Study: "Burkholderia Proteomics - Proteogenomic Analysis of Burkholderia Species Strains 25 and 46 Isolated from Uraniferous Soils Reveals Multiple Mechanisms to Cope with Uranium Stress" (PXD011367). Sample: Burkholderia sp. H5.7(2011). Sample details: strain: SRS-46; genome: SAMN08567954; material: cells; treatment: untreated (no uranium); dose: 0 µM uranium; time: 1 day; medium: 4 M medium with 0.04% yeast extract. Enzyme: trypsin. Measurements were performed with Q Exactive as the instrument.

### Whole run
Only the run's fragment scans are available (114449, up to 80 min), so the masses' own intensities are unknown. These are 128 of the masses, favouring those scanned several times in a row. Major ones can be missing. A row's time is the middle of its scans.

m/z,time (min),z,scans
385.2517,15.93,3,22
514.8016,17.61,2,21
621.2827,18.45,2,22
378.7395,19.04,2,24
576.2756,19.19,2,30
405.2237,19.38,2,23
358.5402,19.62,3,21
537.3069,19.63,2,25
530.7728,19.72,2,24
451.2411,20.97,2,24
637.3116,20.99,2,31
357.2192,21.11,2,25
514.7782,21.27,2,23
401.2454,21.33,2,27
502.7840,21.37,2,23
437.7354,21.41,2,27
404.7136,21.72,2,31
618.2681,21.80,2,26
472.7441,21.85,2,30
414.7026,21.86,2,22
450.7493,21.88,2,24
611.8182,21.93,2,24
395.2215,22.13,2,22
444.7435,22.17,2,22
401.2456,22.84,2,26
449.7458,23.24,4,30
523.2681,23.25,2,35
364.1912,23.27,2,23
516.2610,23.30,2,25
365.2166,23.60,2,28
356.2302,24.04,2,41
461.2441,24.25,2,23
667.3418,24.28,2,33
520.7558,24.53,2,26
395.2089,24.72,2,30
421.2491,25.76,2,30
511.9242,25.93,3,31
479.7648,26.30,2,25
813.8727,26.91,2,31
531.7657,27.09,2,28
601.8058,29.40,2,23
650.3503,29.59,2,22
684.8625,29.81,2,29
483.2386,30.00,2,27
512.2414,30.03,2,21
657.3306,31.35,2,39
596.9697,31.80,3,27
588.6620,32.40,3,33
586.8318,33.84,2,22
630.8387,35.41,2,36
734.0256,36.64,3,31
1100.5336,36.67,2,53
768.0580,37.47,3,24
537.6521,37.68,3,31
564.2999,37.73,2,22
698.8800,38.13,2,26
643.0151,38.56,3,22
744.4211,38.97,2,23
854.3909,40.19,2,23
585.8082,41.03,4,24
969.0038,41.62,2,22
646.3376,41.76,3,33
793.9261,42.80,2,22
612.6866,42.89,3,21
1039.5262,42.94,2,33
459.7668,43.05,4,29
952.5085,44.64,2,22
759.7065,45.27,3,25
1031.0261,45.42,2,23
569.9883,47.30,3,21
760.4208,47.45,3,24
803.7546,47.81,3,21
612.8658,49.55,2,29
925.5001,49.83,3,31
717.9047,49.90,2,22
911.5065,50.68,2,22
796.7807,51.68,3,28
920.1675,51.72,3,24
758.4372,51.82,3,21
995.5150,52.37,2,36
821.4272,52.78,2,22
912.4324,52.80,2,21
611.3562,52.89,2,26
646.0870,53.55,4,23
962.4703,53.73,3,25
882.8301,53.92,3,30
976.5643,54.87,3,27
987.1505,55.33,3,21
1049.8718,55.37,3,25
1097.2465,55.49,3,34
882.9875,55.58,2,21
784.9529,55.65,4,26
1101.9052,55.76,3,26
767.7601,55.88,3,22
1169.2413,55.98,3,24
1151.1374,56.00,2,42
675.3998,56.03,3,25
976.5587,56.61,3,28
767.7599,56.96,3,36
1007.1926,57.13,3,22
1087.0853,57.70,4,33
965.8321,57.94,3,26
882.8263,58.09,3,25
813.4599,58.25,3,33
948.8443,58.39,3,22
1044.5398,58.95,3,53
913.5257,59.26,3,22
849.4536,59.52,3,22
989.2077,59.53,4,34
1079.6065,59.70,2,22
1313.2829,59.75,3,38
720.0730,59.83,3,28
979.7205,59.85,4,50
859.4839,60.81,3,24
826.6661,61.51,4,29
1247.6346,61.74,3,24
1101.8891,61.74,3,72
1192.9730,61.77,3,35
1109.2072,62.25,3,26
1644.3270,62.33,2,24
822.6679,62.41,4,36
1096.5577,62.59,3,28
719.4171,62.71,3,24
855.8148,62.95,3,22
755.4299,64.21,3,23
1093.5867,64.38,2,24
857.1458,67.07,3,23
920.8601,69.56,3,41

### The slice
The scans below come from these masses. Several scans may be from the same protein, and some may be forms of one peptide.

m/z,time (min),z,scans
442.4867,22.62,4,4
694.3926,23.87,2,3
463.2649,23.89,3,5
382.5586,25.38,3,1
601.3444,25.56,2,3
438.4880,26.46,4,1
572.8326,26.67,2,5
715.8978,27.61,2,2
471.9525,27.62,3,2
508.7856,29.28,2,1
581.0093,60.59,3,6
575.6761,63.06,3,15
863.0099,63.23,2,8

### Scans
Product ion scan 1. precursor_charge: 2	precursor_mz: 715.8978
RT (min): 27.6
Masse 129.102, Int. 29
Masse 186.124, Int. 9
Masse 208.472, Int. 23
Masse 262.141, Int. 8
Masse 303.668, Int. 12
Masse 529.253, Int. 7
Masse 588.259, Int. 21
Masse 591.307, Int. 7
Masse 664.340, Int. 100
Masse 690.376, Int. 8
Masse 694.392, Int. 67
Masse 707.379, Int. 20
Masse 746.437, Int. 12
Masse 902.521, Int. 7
Proposed peptide: KGDEVIVVTGK[Carbamyl]DK
Conf.: doubtful
From: Large ribosomal subunit protein uL24 (rplX, A0A081V0X5, Burkholderia cepacia), if the peptide is right
Peak annotations: 129.10 is y1-H2O; 186.12 is b2; 262.14 is y2; 529.25 is b5; 591.31 is y5; 690.38 is y6; 707.38 is p-NH3(2+); 902.52 is y8

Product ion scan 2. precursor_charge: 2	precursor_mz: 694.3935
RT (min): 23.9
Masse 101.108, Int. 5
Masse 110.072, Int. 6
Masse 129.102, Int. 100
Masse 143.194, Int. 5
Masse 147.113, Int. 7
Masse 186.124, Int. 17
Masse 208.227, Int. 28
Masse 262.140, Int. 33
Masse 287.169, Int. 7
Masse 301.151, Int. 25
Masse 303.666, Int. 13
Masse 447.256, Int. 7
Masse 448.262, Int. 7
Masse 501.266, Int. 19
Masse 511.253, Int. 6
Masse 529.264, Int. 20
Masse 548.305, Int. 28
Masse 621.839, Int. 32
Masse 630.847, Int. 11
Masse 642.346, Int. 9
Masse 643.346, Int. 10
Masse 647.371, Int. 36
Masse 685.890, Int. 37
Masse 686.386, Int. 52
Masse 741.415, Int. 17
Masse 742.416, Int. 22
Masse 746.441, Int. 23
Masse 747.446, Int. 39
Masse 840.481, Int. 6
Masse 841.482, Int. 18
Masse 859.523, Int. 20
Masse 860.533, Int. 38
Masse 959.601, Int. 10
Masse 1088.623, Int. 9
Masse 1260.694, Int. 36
Proposed peptide: KGDEVIVVTGKDK
Conf.: confident
From: Large ribosomal subunit protein uL24 (rplX, A0A081V0X5, Burkholderia cepacia)
Peak annotations: 101.11 is a1; 129.10 is y1-H2O; 147.11 is y1; 186.12 is b2; 262.14 is y2; 301.15 is b3; 447.26 is y4; 501.27 is a5; 511.25 is b5-H2O; 529.26 is b5; 548.31 is y5; 621.84 is y12-NH3(2+); 642.35 is b6; 647.37 is y6; 741.42 is b7; 746.44 is y7; 840.48 is b8; 859.52 is y8

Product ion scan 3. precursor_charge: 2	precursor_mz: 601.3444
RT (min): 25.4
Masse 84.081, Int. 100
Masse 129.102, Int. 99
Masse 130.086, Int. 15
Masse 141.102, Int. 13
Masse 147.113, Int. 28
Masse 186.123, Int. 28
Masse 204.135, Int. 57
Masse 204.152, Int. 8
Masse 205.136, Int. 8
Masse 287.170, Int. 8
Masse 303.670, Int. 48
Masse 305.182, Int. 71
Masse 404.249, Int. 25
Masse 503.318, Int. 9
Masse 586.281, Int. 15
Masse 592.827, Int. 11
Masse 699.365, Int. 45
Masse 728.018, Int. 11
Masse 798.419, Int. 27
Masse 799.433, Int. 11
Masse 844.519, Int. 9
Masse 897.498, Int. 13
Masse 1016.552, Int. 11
Proposed peptide: [Carbamidomethyl]-KGDEVIVVTGK
Conf.: doubtful
Other contenders: KGD[Carbamidomethyl]EVIVVTGK - doubtful; K[Carbamidomethyl]GDEVIVVTGK - doubtful; KGDE[Carbamidomethyl]VIVVTGK - doubtful
The doubt is over which residue is modified.
From: Large ribosomal subunit protein uL24 (rplX, A0A081V0X5, Burkholderia cepacia), if the peptide is right
Peak annotations, taking the likeliest candidate: 84.08 is imm(K-NH3); 129.10 is y1-H2O; 130.09 is y1-NH3; 147.11 is y1; 186.12 is b1; 204.14 is y2; 205.14 is y2 isotope; 287.17 is y3-H2O; 305.18 is y3; 404.25 is y4; 503.32 is y5; 586.28 is b5; 592.83 is p-NH3(2+); 699.37 is b6; 844.52 is y8; 897.50 is b8; 1016.55 is y10

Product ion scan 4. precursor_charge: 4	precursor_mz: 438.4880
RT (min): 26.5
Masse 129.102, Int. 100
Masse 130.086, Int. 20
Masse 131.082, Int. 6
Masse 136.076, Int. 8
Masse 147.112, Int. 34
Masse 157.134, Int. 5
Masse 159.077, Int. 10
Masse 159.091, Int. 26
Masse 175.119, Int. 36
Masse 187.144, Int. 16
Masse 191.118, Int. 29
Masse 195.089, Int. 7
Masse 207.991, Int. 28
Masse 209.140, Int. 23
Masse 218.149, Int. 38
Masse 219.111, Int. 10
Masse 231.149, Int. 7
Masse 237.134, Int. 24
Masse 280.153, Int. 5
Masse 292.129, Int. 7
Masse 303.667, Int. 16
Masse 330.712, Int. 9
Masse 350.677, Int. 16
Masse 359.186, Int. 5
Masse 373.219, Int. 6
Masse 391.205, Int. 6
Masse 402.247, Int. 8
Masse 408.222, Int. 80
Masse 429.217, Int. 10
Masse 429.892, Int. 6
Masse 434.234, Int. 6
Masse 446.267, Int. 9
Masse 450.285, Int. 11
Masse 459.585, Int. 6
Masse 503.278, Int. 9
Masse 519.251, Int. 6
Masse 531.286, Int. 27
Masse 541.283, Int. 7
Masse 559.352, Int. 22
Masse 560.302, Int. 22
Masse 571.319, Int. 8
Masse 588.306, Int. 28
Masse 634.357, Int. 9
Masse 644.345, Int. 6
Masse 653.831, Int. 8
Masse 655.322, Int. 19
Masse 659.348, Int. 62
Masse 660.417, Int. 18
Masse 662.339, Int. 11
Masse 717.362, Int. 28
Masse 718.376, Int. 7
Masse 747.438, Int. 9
Proposed peptide: HVKPNPMKGTTGGVEAK
Conf.: fairly confident
From: Large ribosomal subunit protein uL24 (rplX, A0A081V0X5, Burkholderia cepacia)
Peak annotations: 129.10 is y1-H2O; 130.09 is y1-NH3; 147.11 is y1; 209.14 is a2; 218.15 is y2; 237.13 is b2; 280.15 is b5-NH3(2+); 434.23 is p-NH3(4+); 503.28 is y5; 560.30 is y6; 588.31 is y12(2+)

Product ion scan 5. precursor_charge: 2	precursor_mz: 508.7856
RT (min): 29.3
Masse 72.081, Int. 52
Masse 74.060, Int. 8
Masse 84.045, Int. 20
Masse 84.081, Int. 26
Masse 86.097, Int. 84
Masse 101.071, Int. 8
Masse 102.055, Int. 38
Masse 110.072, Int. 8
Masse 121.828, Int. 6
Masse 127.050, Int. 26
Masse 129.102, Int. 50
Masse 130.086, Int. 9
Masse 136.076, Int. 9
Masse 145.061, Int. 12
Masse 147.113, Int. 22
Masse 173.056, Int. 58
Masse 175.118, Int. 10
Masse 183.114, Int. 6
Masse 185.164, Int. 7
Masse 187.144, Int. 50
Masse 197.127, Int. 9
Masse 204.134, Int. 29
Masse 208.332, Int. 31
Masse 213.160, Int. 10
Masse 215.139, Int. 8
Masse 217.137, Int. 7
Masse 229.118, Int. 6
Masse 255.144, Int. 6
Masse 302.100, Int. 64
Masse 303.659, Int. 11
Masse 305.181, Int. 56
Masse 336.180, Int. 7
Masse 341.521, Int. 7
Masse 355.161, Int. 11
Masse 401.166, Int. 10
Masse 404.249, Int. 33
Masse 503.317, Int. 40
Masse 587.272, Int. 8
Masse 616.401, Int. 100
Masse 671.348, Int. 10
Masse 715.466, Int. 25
Proposed peptide: GDEVIVVTGK
Conf.: confident
From: Large ribosomal subunit protein uL24 (rplX, A0A081V0X5, Burkholderia cepacia)
Peak annotations: 72.08 is imm(V); 74.06 is imm(T); 84.05 is imm(E-H2O); 84.08 is imm(K-NH3); 86.10 is imm(L/I); 102.06 is imm(E); 129.10 is y1-H2O; 130.09 is y1-NH3; 145.06 is a2; 147.11 is y1; 173.06 is b2; 185.16 is VI-CO internal; 204.13 is y2; 213.16 is VI internal; 229.12 is EV internal; 302.10 is b3; 305.18 is y3; 401.17 is b4; 404.25 is y4; 503.32 is y5; 616.40 is y6; 715.47 is y7

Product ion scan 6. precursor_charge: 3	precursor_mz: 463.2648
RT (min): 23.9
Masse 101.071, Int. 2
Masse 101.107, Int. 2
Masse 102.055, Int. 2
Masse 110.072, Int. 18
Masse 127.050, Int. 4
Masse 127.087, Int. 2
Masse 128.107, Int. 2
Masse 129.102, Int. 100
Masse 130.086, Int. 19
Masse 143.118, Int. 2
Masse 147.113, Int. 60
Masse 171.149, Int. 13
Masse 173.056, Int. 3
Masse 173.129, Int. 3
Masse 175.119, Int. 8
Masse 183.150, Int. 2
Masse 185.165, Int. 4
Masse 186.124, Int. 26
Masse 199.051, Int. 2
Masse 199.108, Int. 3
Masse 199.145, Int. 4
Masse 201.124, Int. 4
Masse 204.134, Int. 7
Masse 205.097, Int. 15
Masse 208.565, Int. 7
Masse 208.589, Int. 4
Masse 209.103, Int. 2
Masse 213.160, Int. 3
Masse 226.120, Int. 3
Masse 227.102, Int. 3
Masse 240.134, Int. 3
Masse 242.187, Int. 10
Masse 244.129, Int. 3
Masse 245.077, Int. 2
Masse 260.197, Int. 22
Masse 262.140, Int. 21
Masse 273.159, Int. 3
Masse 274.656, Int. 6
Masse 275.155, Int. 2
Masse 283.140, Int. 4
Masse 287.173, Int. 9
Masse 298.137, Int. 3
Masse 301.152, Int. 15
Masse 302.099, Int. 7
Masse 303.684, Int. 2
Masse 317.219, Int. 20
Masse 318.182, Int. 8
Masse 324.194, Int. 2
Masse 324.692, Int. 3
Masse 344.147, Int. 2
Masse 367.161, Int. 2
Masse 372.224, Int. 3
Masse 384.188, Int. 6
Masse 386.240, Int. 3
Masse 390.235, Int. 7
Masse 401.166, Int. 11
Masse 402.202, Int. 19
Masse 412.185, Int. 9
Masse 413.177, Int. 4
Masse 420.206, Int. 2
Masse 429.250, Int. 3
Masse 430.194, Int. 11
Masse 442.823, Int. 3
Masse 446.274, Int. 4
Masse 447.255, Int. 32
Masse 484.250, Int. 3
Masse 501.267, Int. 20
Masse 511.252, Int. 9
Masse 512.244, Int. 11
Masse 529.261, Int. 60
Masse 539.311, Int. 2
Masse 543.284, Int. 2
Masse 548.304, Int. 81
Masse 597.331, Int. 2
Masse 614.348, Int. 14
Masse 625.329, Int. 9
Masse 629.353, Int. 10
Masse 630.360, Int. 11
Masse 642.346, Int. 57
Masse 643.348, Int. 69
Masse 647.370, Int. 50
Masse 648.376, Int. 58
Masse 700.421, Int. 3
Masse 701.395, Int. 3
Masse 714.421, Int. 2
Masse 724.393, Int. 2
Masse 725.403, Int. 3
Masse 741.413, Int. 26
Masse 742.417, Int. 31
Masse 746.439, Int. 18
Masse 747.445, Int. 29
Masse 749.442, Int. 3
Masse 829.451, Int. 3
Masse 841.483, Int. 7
The same neutral mass as scan 2, at another charge and at about the same time. The peaks in common include scan 2's b6, b7, y1, y2, y4, y5, y6 and y7.
Proposed peptide: KGDEVIVVTGKDK
Conf.: confident
From: Large ribosomal subunit protein uL24 (rplX, A0A081V0X5, Burkholderia cepacia)
Peak annotations: 101.11 is a1; 102.06 is imm(E); 129.10 is y1-H2O; 130.09 is y1-NH3; 147.11 is y1; 171.15 is VV-CO internal; 173.06 is GD internal; 173.13 is VT-CO internal; 185.17 is VI-CO internal; 186.12 is b2; 199.15 is VV internal; 201.12 is VT internal; 213.16 is VI internal; 244.13 is y2-H2O; 245.08 is DE internal; 262.14 is y2; 273.16 is a3; 274.66 is y5(2+); 283.14 is b3-H2O; 287.17 is TGK internal; 301.15 is b3; 302.10 is GDE internal; 324.19 is y6(2+); 344.15 is DEV internal; 372.22 is y3-H2O; 386.24 is VTGK internal; 390.24 is y3; 401.17 is GDEV internal; 412.19 is b4-H2O; 429.25 is y4-H2O; 430.19 is b4; 447.26 is y4; 501.27 is a5; 511.25 is b5-H2O; 529.26 is b5; 548.30 is y5; 614.35 is a6; 642.35 is b6; 647.37 is y6; 724.39 is b7-NH3; 741.41 is b7; 746.44 is y7

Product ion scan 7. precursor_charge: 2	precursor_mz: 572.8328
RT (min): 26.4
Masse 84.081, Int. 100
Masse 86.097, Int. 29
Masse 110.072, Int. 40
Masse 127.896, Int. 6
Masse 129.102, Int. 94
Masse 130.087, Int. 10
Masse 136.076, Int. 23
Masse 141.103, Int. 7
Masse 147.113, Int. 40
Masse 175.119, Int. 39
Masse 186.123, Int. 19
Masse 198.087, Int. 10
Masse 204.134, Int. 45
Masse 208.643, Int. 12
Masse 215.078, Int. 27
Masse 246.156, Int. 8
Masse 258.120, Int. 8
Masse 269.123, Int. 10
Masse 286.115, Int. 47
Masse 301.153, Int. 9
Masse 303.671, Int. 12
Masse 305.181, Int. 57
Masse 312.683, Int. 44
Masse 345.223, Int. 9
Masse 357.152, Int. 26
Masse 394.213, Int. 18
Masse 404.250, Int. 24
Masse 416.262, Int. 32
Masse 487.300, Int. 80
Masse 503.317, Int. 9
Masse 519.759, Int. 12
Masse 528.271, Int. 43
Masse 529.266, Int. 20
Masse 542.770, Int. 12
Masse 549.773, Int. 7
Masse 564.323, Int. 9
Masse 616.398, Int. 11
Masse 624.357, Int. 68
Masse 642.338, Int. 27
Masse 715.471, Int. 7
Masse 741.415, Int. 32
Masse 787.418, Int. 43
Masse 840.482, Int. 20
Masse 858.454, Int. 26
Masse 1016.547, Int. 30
Against scan 5, the neutral mass is about 128.09 Da heavier. Shared peaks include that scan's y1, y2, y3, y4, y5, y6 and y7. Moved by the same mass: scan 5's b2 to 301.15 (b3 here), b4 to 529.27 (b5 here).
Proposed peptide: KGDEVIVVTGK
Conf.: confident
From: Large ribosomal subunit protein uL24 (rplX, A0A081V0X5, Burkholderia cepacia)
Peak annotations: 84.08 is imm(K-NH3); 86.10 is imm(L/I); 129.10 is y1-H2O; 130.09 is y1-NH3; 147.11 is y1; 186.12 is b2; 204.13 is y2; 301.15 is b3; 305.18 is y3; 404.25 is y4; 503.32 is y5; 529.27 is b5; 564.32 is p-NH3(2+); 616.40 is y6; 642.34 is b6; 715.47 is y7; 741.42 is b7; 840.48 is b8

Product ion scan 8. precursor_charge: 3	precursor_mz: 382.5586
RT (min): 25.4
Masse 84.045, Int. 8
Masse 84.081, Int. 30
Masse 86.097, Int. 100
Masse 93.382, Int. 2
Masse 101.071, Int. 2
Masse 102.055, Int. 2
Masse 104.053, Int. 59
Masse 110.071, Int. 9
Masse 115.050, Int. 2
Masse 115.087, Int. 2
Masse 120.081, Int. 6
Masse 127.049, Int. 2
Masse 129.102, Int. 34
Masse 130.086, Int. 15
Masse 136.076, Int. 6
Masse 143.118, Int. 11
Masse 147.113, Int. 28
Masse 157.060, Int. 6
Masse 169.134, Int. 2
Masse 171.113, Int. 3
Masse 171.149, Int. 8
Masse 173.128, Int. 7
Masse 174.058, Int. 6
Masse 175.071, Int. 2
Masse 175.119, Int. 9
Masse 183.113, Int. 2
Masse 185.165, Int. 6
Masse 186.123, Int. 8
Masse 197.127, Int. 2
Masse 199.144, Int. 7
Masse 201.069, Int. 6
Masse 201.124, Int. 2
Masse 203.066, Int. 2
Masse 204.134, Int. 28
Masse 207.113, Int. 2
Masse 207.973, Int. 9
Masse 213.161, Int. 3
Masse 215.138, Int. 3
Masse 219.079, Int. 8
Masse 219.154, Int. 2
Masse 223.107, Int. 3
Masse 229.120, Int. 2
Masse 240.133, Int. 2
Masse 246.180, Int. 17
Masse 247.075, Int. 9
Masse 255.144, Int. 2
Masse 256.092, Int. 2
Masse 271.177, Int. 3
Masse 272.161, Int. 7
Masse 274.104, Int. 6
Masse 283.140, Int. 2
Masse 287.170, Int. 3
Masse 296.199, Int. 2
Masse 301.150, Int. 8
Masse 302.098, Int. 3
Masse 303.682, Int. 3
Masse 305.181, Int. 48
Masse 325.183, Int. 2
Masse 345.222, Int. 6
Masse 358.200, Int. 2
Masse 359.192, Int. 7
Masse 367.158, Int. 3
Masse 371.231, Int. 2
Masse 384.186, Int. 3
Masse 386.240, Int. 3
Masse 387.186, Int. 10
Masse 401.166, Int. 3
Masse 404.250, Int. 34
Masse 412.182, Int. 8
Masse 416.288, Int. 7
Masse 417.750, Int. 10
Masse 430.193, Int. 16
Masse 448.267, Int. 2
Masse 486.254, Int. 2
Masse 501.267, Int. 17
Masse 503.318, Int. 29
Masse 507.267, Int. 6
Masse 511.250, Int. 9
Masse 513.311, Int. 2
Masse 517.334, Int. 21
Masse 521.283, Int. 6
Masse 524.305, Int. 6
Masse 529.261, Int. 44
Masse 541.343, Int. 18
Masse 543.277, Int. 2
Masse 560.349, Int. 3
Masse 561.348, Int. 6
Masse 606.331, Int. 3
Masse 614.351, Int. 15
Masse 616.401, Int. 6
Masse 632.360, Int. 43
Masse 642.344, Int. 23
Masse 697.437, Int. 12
Proposed peptide: KGDEVIVVTGK isolated at M+1
Conf.: confident
From: Large ribosomal subunit protein uL24 (rplX, A0A081V0X5, Burkholderia cepacia)
Peak annotations: 84.05 is imm(E-H2O); 84.08 is imm(K-NH3); 86.10 is imm(L/I); 102.06 is imm(E); 129.10 is y1-H2O; 130.09 is y1-NH3; 147.11 is y1; 171.15 is VV-CO internal; 173.13 is VT-CO internal; 183.11 is VT-H2O internal; 185.17 is VI-CO internal; 186.12 is b2; 199.14 is VV internal; 201.12 is VT internal; 204.13 is y2; 213.16 is VI internal; 229.12 is EV internal; 283.14 is b3-H2O; 287.17 is y3-H2O; 301.15 is b3; 302.10 is GDE internal; 305.18 is y3; 386.24 is y4-H2O; 401.17 is GDEV internal; 404.25 is y4; 412.18 is b4-H2O; 430.19 is b4; 501.27 is a5; 503.32 is y5; 511.25 is b5-H2O; 529.26 is b5; 614.35 is a6; 616.40 is y6; 642.34 is b6

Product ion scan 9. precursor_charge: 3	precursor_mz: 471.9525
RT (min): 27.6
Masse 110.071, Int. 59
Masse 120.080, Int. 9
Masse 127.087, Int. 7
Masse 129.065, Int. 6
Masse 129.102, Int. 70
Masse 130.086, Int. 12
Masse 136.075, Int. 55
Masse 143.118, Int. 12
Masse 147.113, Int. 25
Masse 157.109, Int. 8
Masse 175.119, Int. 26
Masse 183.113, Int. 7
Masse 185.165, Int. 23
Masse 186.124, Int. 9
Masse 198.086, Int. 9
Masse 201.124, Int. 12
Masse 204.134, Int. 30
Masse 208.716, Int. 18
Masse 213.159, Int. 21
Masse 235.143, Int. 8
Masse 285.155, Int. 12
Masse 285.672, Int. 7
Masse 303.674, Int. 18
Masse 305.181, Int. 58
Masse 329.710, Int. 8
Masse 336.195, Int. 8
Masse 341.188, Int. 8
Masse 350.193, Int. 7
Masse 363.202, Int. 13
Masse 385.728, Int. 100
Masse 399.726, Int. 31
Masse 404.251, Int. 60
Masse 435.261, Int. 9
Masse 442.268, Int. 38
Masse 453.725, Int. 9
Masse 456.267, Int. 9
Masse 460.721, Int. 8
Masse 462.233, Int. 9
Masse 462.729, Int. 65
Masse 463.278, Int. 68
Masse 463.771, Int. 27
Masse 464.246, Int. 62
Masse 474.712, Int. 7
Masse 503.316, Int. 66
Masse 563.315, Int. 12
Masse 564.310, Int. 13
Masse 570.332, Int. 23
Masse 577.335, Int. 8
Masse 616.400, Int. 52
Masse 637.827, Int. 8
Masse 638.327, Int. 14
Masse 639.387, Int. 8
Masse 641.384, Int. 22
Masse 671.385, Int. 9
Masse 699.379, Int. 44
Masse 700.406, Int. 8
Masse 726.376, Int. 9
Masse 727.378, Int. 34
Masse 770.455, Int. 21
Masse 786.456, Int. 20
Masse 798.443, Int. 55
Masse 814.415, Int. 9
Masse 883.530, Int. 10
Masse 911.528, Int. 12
Against scan 7, the neutral mass is about 269.18 Da heavier. The peaks in common include that scan's y1, y2, y3, y4, y5 and y6. Shifted by that mass: scan 7's b3 to 570.33 (b5 here), b5 to 798.44 (b7 here), b6 to 911.53 (b8 here).
Proposed peptide: IRKGDEVIVVTGK
Conf.: confident
From: Large ribosomal subunit protein uL24 (rplX, A0A081V0X5, Burkholderia cepacia)
Peak annotations: 127.09 is b2-NH3(2+); 129.10 is y1-H2O; 130.09 is y1-NH3; 147.11 is y1; 186.12 is y2-H2O; 204.13 is y2; 285.67 is b5(2+); 305.18 is y3; 341.19 is b6-H2O(2+); 350.19 is b6(2+); 399.73 is b7(2+); 404.25 is y4; 456.27 is b8(2+); 503.32 is y5; 564.31 is y11-NH3(2+); 570.33 is b5; 616.40 is y6; 671.39 is a6; 699.38 is b6; 770.46 is a7; 798.44 is b7; 883.53 is a8; 911.53 is b8

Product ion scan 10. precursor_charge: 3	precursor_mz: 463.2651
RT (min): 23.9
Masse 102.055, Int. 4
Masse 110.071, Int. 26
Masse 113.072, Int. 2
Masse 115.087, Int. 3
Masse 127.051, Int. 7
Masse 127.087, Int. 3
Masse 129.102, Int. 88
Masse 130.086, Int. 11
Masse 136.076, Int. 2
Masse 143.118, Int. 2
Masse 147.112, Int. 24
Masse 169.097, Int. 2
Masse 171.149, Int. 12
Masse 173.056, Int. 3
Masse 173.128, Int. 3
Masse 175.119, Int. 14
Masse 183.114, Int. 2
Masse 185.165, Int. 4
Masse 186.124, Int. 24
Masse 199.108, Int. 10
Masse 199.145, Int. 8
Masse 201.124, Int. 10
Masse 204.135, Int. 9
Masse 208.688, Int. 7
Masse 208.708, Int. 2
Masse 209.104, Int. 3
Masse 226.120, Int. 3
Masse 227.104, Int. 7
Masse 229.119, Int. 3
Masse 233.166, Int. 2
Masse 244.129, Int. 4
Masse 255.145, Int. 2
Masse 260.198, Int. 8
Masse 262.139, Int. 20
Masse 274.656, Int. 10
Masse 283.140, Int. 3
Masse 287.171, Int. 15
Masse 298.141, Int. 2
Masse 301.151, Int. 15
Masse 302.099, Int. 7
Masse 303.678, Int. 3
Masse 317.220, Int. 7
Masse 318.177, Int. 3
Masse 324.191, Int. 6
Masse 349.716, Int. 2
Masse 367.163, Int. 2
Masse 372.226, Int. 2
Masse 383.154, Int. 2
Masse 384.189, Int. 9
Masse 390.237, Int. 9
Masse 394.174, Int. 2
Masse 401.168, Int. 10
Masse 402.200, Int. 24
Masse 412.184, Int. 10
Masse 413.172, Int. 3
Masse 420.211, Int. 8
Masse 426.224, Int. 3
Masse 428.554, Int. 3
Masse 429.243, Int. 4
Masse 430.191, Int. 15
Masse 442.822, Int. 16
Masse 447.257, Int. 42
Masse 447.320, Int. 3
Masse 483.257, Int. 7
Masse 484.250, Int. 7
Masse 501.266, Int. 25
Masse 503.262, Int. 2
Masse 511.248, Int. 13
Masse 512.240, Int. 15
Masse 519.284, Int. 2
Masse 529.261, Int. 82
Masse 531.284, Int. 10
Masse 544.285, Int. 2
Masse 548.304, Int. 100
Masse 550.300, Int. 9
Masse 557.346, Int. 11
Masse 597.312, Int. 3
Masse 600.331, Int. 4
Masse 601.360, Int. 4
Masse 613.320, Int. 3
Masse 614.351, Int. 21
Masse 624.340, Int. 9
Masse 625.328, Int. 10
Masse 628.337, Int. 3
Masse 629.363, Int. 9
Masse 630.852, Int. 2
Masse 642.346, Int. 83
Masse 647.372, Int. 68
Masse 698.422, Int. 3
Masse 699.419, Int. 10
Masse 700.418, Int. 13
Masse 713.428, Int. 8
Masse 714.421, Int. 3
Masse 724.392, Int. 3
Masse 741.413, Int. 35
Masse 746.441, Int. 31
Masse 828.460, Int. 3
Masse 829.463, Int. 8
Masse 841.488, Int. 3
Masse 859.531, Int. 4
Same precursor as scan 6 and at about the same time. Recurring here: that scan's y2, y3, y4, y5, y5(2+), y6, y6(2+) and y7.
Proposed peptide: KGDEVIVVTGKDK
Conf.: confident
From: Large ribosomal subunit protein uL24 (rplX, A0A081V0X5, Burkholderia cepacia)
Peak annotations: 102.06 is imm(E); 129.10 is y1-H2O; 130.09 is y1-NH3; 147.11 is y1; 169.10 is b2-NH3; 171.15 is VV-CO internal; 173.06 is GD internal; 173.13 is VT-CO internal; 183.11 is VT-H2O internal; 186.12 is b2; 199.15 is VV internal; 201.12 is VT internal; 229.12 is EV internal; 244.13 is y2-H2O; 262.14 is y2; 274.66 is y5(2+); 283.14 is b3-H2O; 287.17 is TGK internal; 301.15 is b3; 302.10 is GDE internal; 324.19 is y6(2+); 372.23 is y3-H2O; 390.24 is y3; 401.17 is GDEV internal; 402.20 is a4; 412.18 is b4-H2O; 413.17 is b4-NH3; 429.24 is y4-H2O; 430.19 is b4; 447.26 is y4; 501.27 is a5; 511.25 is b5-H2O; 512.24 is b5-NH3; 529.26 is b5; 531.28 is y5-NH3; 548.30 is y5; 614.35 is a6; 624.34 is b6-H2O; 625.33 is b6-NH3; 629.36 is y6-H2O; 642.35 is b6; 647.37 is y6; 724.39 is b7-NH3; 741.41 is b7; 746.44 is y7; 859.53 is y8

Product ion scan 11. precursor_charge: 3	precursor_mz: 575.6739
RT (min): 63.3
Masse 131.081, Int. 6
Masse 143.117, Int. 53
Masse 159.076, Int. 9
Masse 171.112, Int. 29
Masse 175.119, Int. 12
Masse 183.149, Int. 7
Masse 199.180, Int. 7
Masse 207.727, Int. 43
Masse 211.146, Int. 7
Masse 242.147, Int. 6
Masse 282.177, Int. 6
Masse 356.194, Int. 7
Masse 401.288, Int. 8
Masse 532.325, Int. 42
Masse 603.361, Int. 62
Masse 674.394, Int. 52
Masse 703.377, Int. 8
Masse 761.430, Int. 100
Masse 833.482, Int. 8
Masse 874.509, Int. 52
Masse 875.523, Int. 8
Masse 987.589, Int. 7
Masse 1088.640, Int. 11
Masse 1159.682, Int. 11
Proposed peptide: GIANPLATILSAAMLLR
Conf.: confident
From: 3-isopropylmalate dehydrogenase (leuB, A0A1R1JJ01, Burkholderia ubonensis)
Peak annotations: 131.08 is SA-CO internal; 143.12 is a2; 159.08 is SA internal; 171.11 is b2; 175.12 is y1; 242.15 is b3; 282.18 is PLA internal; 356.19 is b4; 401.29 is y3; 532.33 is y4; 603.36 is y5; 674.39 is y6; 761.43 is y7; 833.48 is b9-H2O; 874.51 is y8; 987.59 is y9; 1088.64 is y10; 1159.68 is y11

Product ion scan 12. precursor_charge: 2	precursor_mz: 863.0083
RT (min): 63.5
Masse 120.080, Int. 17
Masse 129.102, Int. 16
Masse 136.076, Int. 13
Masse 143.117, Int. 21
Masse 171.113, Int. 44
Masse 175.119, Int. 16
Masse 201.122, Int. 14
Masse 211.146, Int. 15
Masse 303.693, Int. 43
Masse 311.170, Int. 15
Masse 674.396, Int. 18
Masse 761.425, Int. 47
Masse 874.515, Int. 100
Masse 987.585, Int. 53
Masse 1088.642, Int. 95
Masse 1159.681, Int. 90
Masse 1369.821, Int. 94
Same neutral mass as scan 11, at another charge and at about the same time. Shared peaks include scan 11's b2, y1, y6, y7, y8, y9, y10 and y11.
Proposed peptide: GIANPLATILSAAMLLR
Conf.: confident
From: 3-isopropylmalate dehydrogenase (leuB, A0A1R1JJ01, Burkholderia ubonensis)
Peak annotations: 143.12 is a2; 171.11 is b2; 175.12 is y1; 201.12 is LS internal; 674.40 is y6; 761.43 is y7; 874.52 is y8; 987.59 is y9; 1088.64 is y10; 1159.68 is y11; 1369.82 is y13

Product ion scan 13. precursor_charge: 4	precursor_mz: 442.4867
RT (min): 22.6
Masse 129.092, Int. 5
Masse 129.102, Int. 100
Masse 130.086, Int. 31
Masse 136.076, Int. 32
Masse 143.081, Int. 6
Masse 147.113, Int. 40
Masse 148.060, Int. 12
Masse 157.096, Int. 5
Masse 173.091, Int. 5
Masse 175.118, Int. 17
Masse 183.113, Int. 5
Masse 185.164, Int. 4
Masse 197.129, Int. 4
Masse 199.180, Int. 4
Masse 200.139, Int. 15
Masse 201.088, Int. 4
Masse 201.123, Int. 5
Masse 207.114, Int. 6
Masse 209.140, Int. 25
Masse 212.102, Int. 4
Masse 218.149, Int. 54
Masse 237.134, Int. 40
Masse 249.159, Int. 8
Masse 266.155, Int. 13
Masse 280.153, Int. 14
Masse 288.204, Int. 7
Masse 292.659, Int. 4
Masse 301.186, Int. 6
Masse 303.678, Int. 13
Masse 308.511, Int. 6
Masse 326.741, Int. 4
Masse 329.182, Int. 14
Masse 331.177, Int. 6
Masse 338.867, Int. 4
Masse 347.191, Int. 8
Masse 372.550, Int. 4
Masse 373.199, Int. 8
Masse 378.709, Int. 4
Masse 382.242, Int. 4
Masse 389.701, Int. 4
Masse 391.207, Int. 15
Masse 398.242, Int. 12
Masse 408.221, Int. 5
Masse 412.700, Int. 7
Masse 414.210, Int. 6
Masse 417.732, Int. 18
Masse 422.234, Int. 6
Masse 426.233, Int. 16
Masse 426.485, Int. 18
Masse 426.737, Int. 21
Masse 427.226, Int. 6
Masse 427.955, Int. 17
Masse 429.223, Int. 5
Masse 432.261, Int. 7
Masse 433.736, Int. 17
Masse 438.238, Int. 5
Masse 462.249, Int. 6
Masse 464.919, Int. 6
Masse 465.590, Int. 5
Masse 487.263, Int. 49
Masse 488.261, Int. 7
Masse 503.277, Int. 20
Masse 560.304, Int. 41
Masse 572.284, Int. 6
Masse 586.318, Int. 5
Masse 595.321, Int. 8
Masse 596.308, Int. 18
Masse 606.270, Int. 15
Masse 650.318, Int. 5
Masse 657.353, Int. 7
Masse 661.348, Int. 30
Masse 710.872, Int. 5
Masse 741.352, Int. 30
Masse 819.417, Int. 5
Relative to scan 4, the neutral mass is about 15.99 Da heavier. The peaks in common include scan 4's b2, y1, y2, y5 and y6. Shifted by that mass, divided by the ion's charge: scan 4's y12(2+) to 596.31.
Proposed peptide: HVKPNPM[Oxidation]KGTTGGVEAK
Conf.: confident
From: Large ribosomal subunit protein uL24 (rplX, A0A081V0X5, Burkholderia cepacia)
Peak annotations: 129.10 is y1-H2O; 130.09 is y1-NH3; 147.11 is y1; 200.14 is y2-H2O; 201.12 is y2-NH3; 209.14 is a2; 218.15 is y2; 237.13 is b2; 280.15 is b5-NH3(2+); 329.18 is y3-H2O; 331.18 is y7(2+); 347.19 is y3; 408.22 is y16(4+); 426.49 is p-CH4SO(4+); 426.74 is p-CH4SO(4+) isotope; 503.28 is y5; 560.30 is y6; 596.31 is y12(2+); 661.35 is y7; 710.87 is b14(2+); 819.42 is y9

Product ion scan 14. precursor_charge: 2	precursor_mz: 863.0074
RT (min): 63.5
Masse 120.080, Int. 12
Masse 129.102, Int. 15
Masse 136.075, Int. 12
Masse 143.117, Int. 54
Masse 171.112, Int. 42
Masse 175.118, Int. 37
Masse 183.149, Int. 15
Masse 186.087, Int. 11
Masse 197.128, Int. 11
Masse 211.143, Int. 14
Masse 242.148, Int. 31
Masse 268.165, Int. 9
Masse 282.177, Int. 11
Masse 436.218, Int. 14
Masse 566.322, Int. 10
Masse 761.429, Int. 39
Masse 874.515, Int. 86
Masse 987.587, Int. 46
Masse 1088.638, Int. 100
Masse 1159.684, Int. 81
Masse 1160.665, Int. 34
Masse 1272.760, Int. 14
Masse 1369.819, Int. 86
The same neutral mass as scan 11, in a different charge state and at about the same time. The peaks in common include that scan's b2, b3, y1, y7, y8, y9, y10 and y11.
Proposed peptide: GIANPLATILSAAMLLR
Conf.: confident
From: 3-isopropylmalate dehydrogenase (leuB, A0A1R1JJ01, Burkholderia ubonensis)
Peak annotations: 143.12 is a2; 171.11 is b2; 175.12 is y1; 183.15 is PL-CO internal; 186.09 is AN internal; 211.14 is PL internal; 242.15 is b3; 436.22 is b5-NH3; 566.32 is b6; 761.43 is y7; 874.52 is y8; 987.59 is y9; 1088.64 is y10; 1159.68 is y11; 1272.76 is y12; 1369.82 is y13

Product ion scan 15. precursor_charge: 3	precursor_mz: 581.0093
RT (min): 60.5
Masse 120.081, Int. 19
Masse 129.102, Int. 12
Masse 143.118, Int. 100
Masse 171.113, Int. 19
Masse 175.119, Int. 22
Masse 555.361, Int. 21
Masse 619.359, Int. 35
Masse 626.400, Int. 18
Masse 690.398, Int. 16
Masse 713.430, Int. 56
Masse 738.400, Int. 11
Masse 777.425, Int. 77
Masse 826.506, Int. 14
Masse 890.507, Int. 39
Against scan 12, the neutral mass is about 16.00 Da heavier. The peaks in common include scan 12's b2 and y1. Shifted by that mass: scan 12's y6 to 690.40, y7 to 777.43, y8 to 890.51.
Proposed peptide: GIANPLATILSAAM[Oxidation]LLR
Conf.: fairly confident
From: 3-isopropylmalate dehydrogenase (leuB, A0A1R1JJ01, Burkholderia ubonensis)
Peak annotations: 143.12 is a2; 171.11 is b2; 175.12 is y1; 555.36 is y5-CH4SO; 619.36 is y5; 626.40 is y6-CH4SO; 690.40 is y6; 713.43 is y7-CH4SO; 777.43 is y7; 890.51 is y8

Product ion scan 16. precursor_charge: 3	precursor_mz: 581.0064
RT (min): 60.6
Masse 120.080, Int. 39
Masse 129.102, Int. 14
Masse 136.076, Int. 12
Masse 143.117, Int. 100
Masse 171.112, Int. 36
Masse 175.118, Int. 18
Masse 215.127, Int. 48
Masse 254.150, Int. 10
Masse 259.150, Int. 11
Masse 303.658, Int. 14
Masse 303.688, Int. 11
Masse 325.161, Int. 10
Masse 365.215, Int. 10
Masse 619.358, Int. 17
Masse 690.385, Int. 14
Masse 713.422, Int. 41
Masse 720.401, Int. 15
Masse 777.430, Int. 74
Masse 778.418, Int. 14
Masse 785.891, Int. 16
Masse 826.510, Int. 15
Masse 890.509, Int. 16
The same precursor as scan 15 and at about the same time. The peaks in common include that scan's b2, y1, y5, y6, y7 and y8.
Proposed peptide: GIANPLATILSAAM[Oxidation]LLR
Conf.: fairly confident
From: 3-isopropylmalate dehydrogenase (leuB, A0A1R1JJ01, Burkholderia ubonensis)
Peak annotations: 143.12 is a2; 171.11 is b2; 175.12 is y1; 619.36 is y5; 690.39 is y6; 713.42 is y7-CH4SO; 720.40 is b8-H2O; 777.43 is y7; 826.51 is y8-CH4SO; 890.51 is y8

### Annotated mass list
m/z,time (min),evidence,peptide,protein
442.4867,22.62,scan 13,HVKPNPM[Oxidation]KGTTGGVEAK,rplX
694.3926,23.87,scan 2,KGDEVIVVTGKDK,rplX
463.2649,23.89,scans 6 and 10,KGDEVIVVTGKDK,rplX
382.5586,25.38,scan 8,KGDEVIVVTGK isolated at M+1,rplX
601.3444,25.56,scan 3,[Carbamidomethyl]-KGDEVIVVTGK (only a guess),"rplX, if the peptide is right"
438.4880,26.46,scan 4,HVKPNPMKGTTGGVEAK,rplX
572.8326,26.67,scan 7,KGDEVIVVTGK,rplX
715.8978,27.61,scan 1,KGDEVIVVTGK[Carbamyl]DK (only a guess),"rplX, if the peptide is right"
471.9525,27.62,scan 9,IRKGDEVIVVTGK,rplX
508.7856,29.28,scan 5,GDEVIVVTGK,rplX
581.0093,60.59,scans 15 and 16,GIANPLATILSAAM[Oxidation]LLR,leuB
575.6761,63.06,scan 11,GIANPLATILSAAMLLR,leuB
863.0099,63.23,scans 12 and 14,GIANPLATILSAAMLLR,leuB

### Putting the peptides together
- Scans 2, 4, 5, 6, 7, 8, 9, 10 and 13: 5 peptides of Large ribosomal subunit protein uL24 (rplX, A0A081V0X5, Burkholderia cepacia). These scans cover residues 4-18 and 43-59 of its 102 residues. Scans 1 and 3 may belong here too.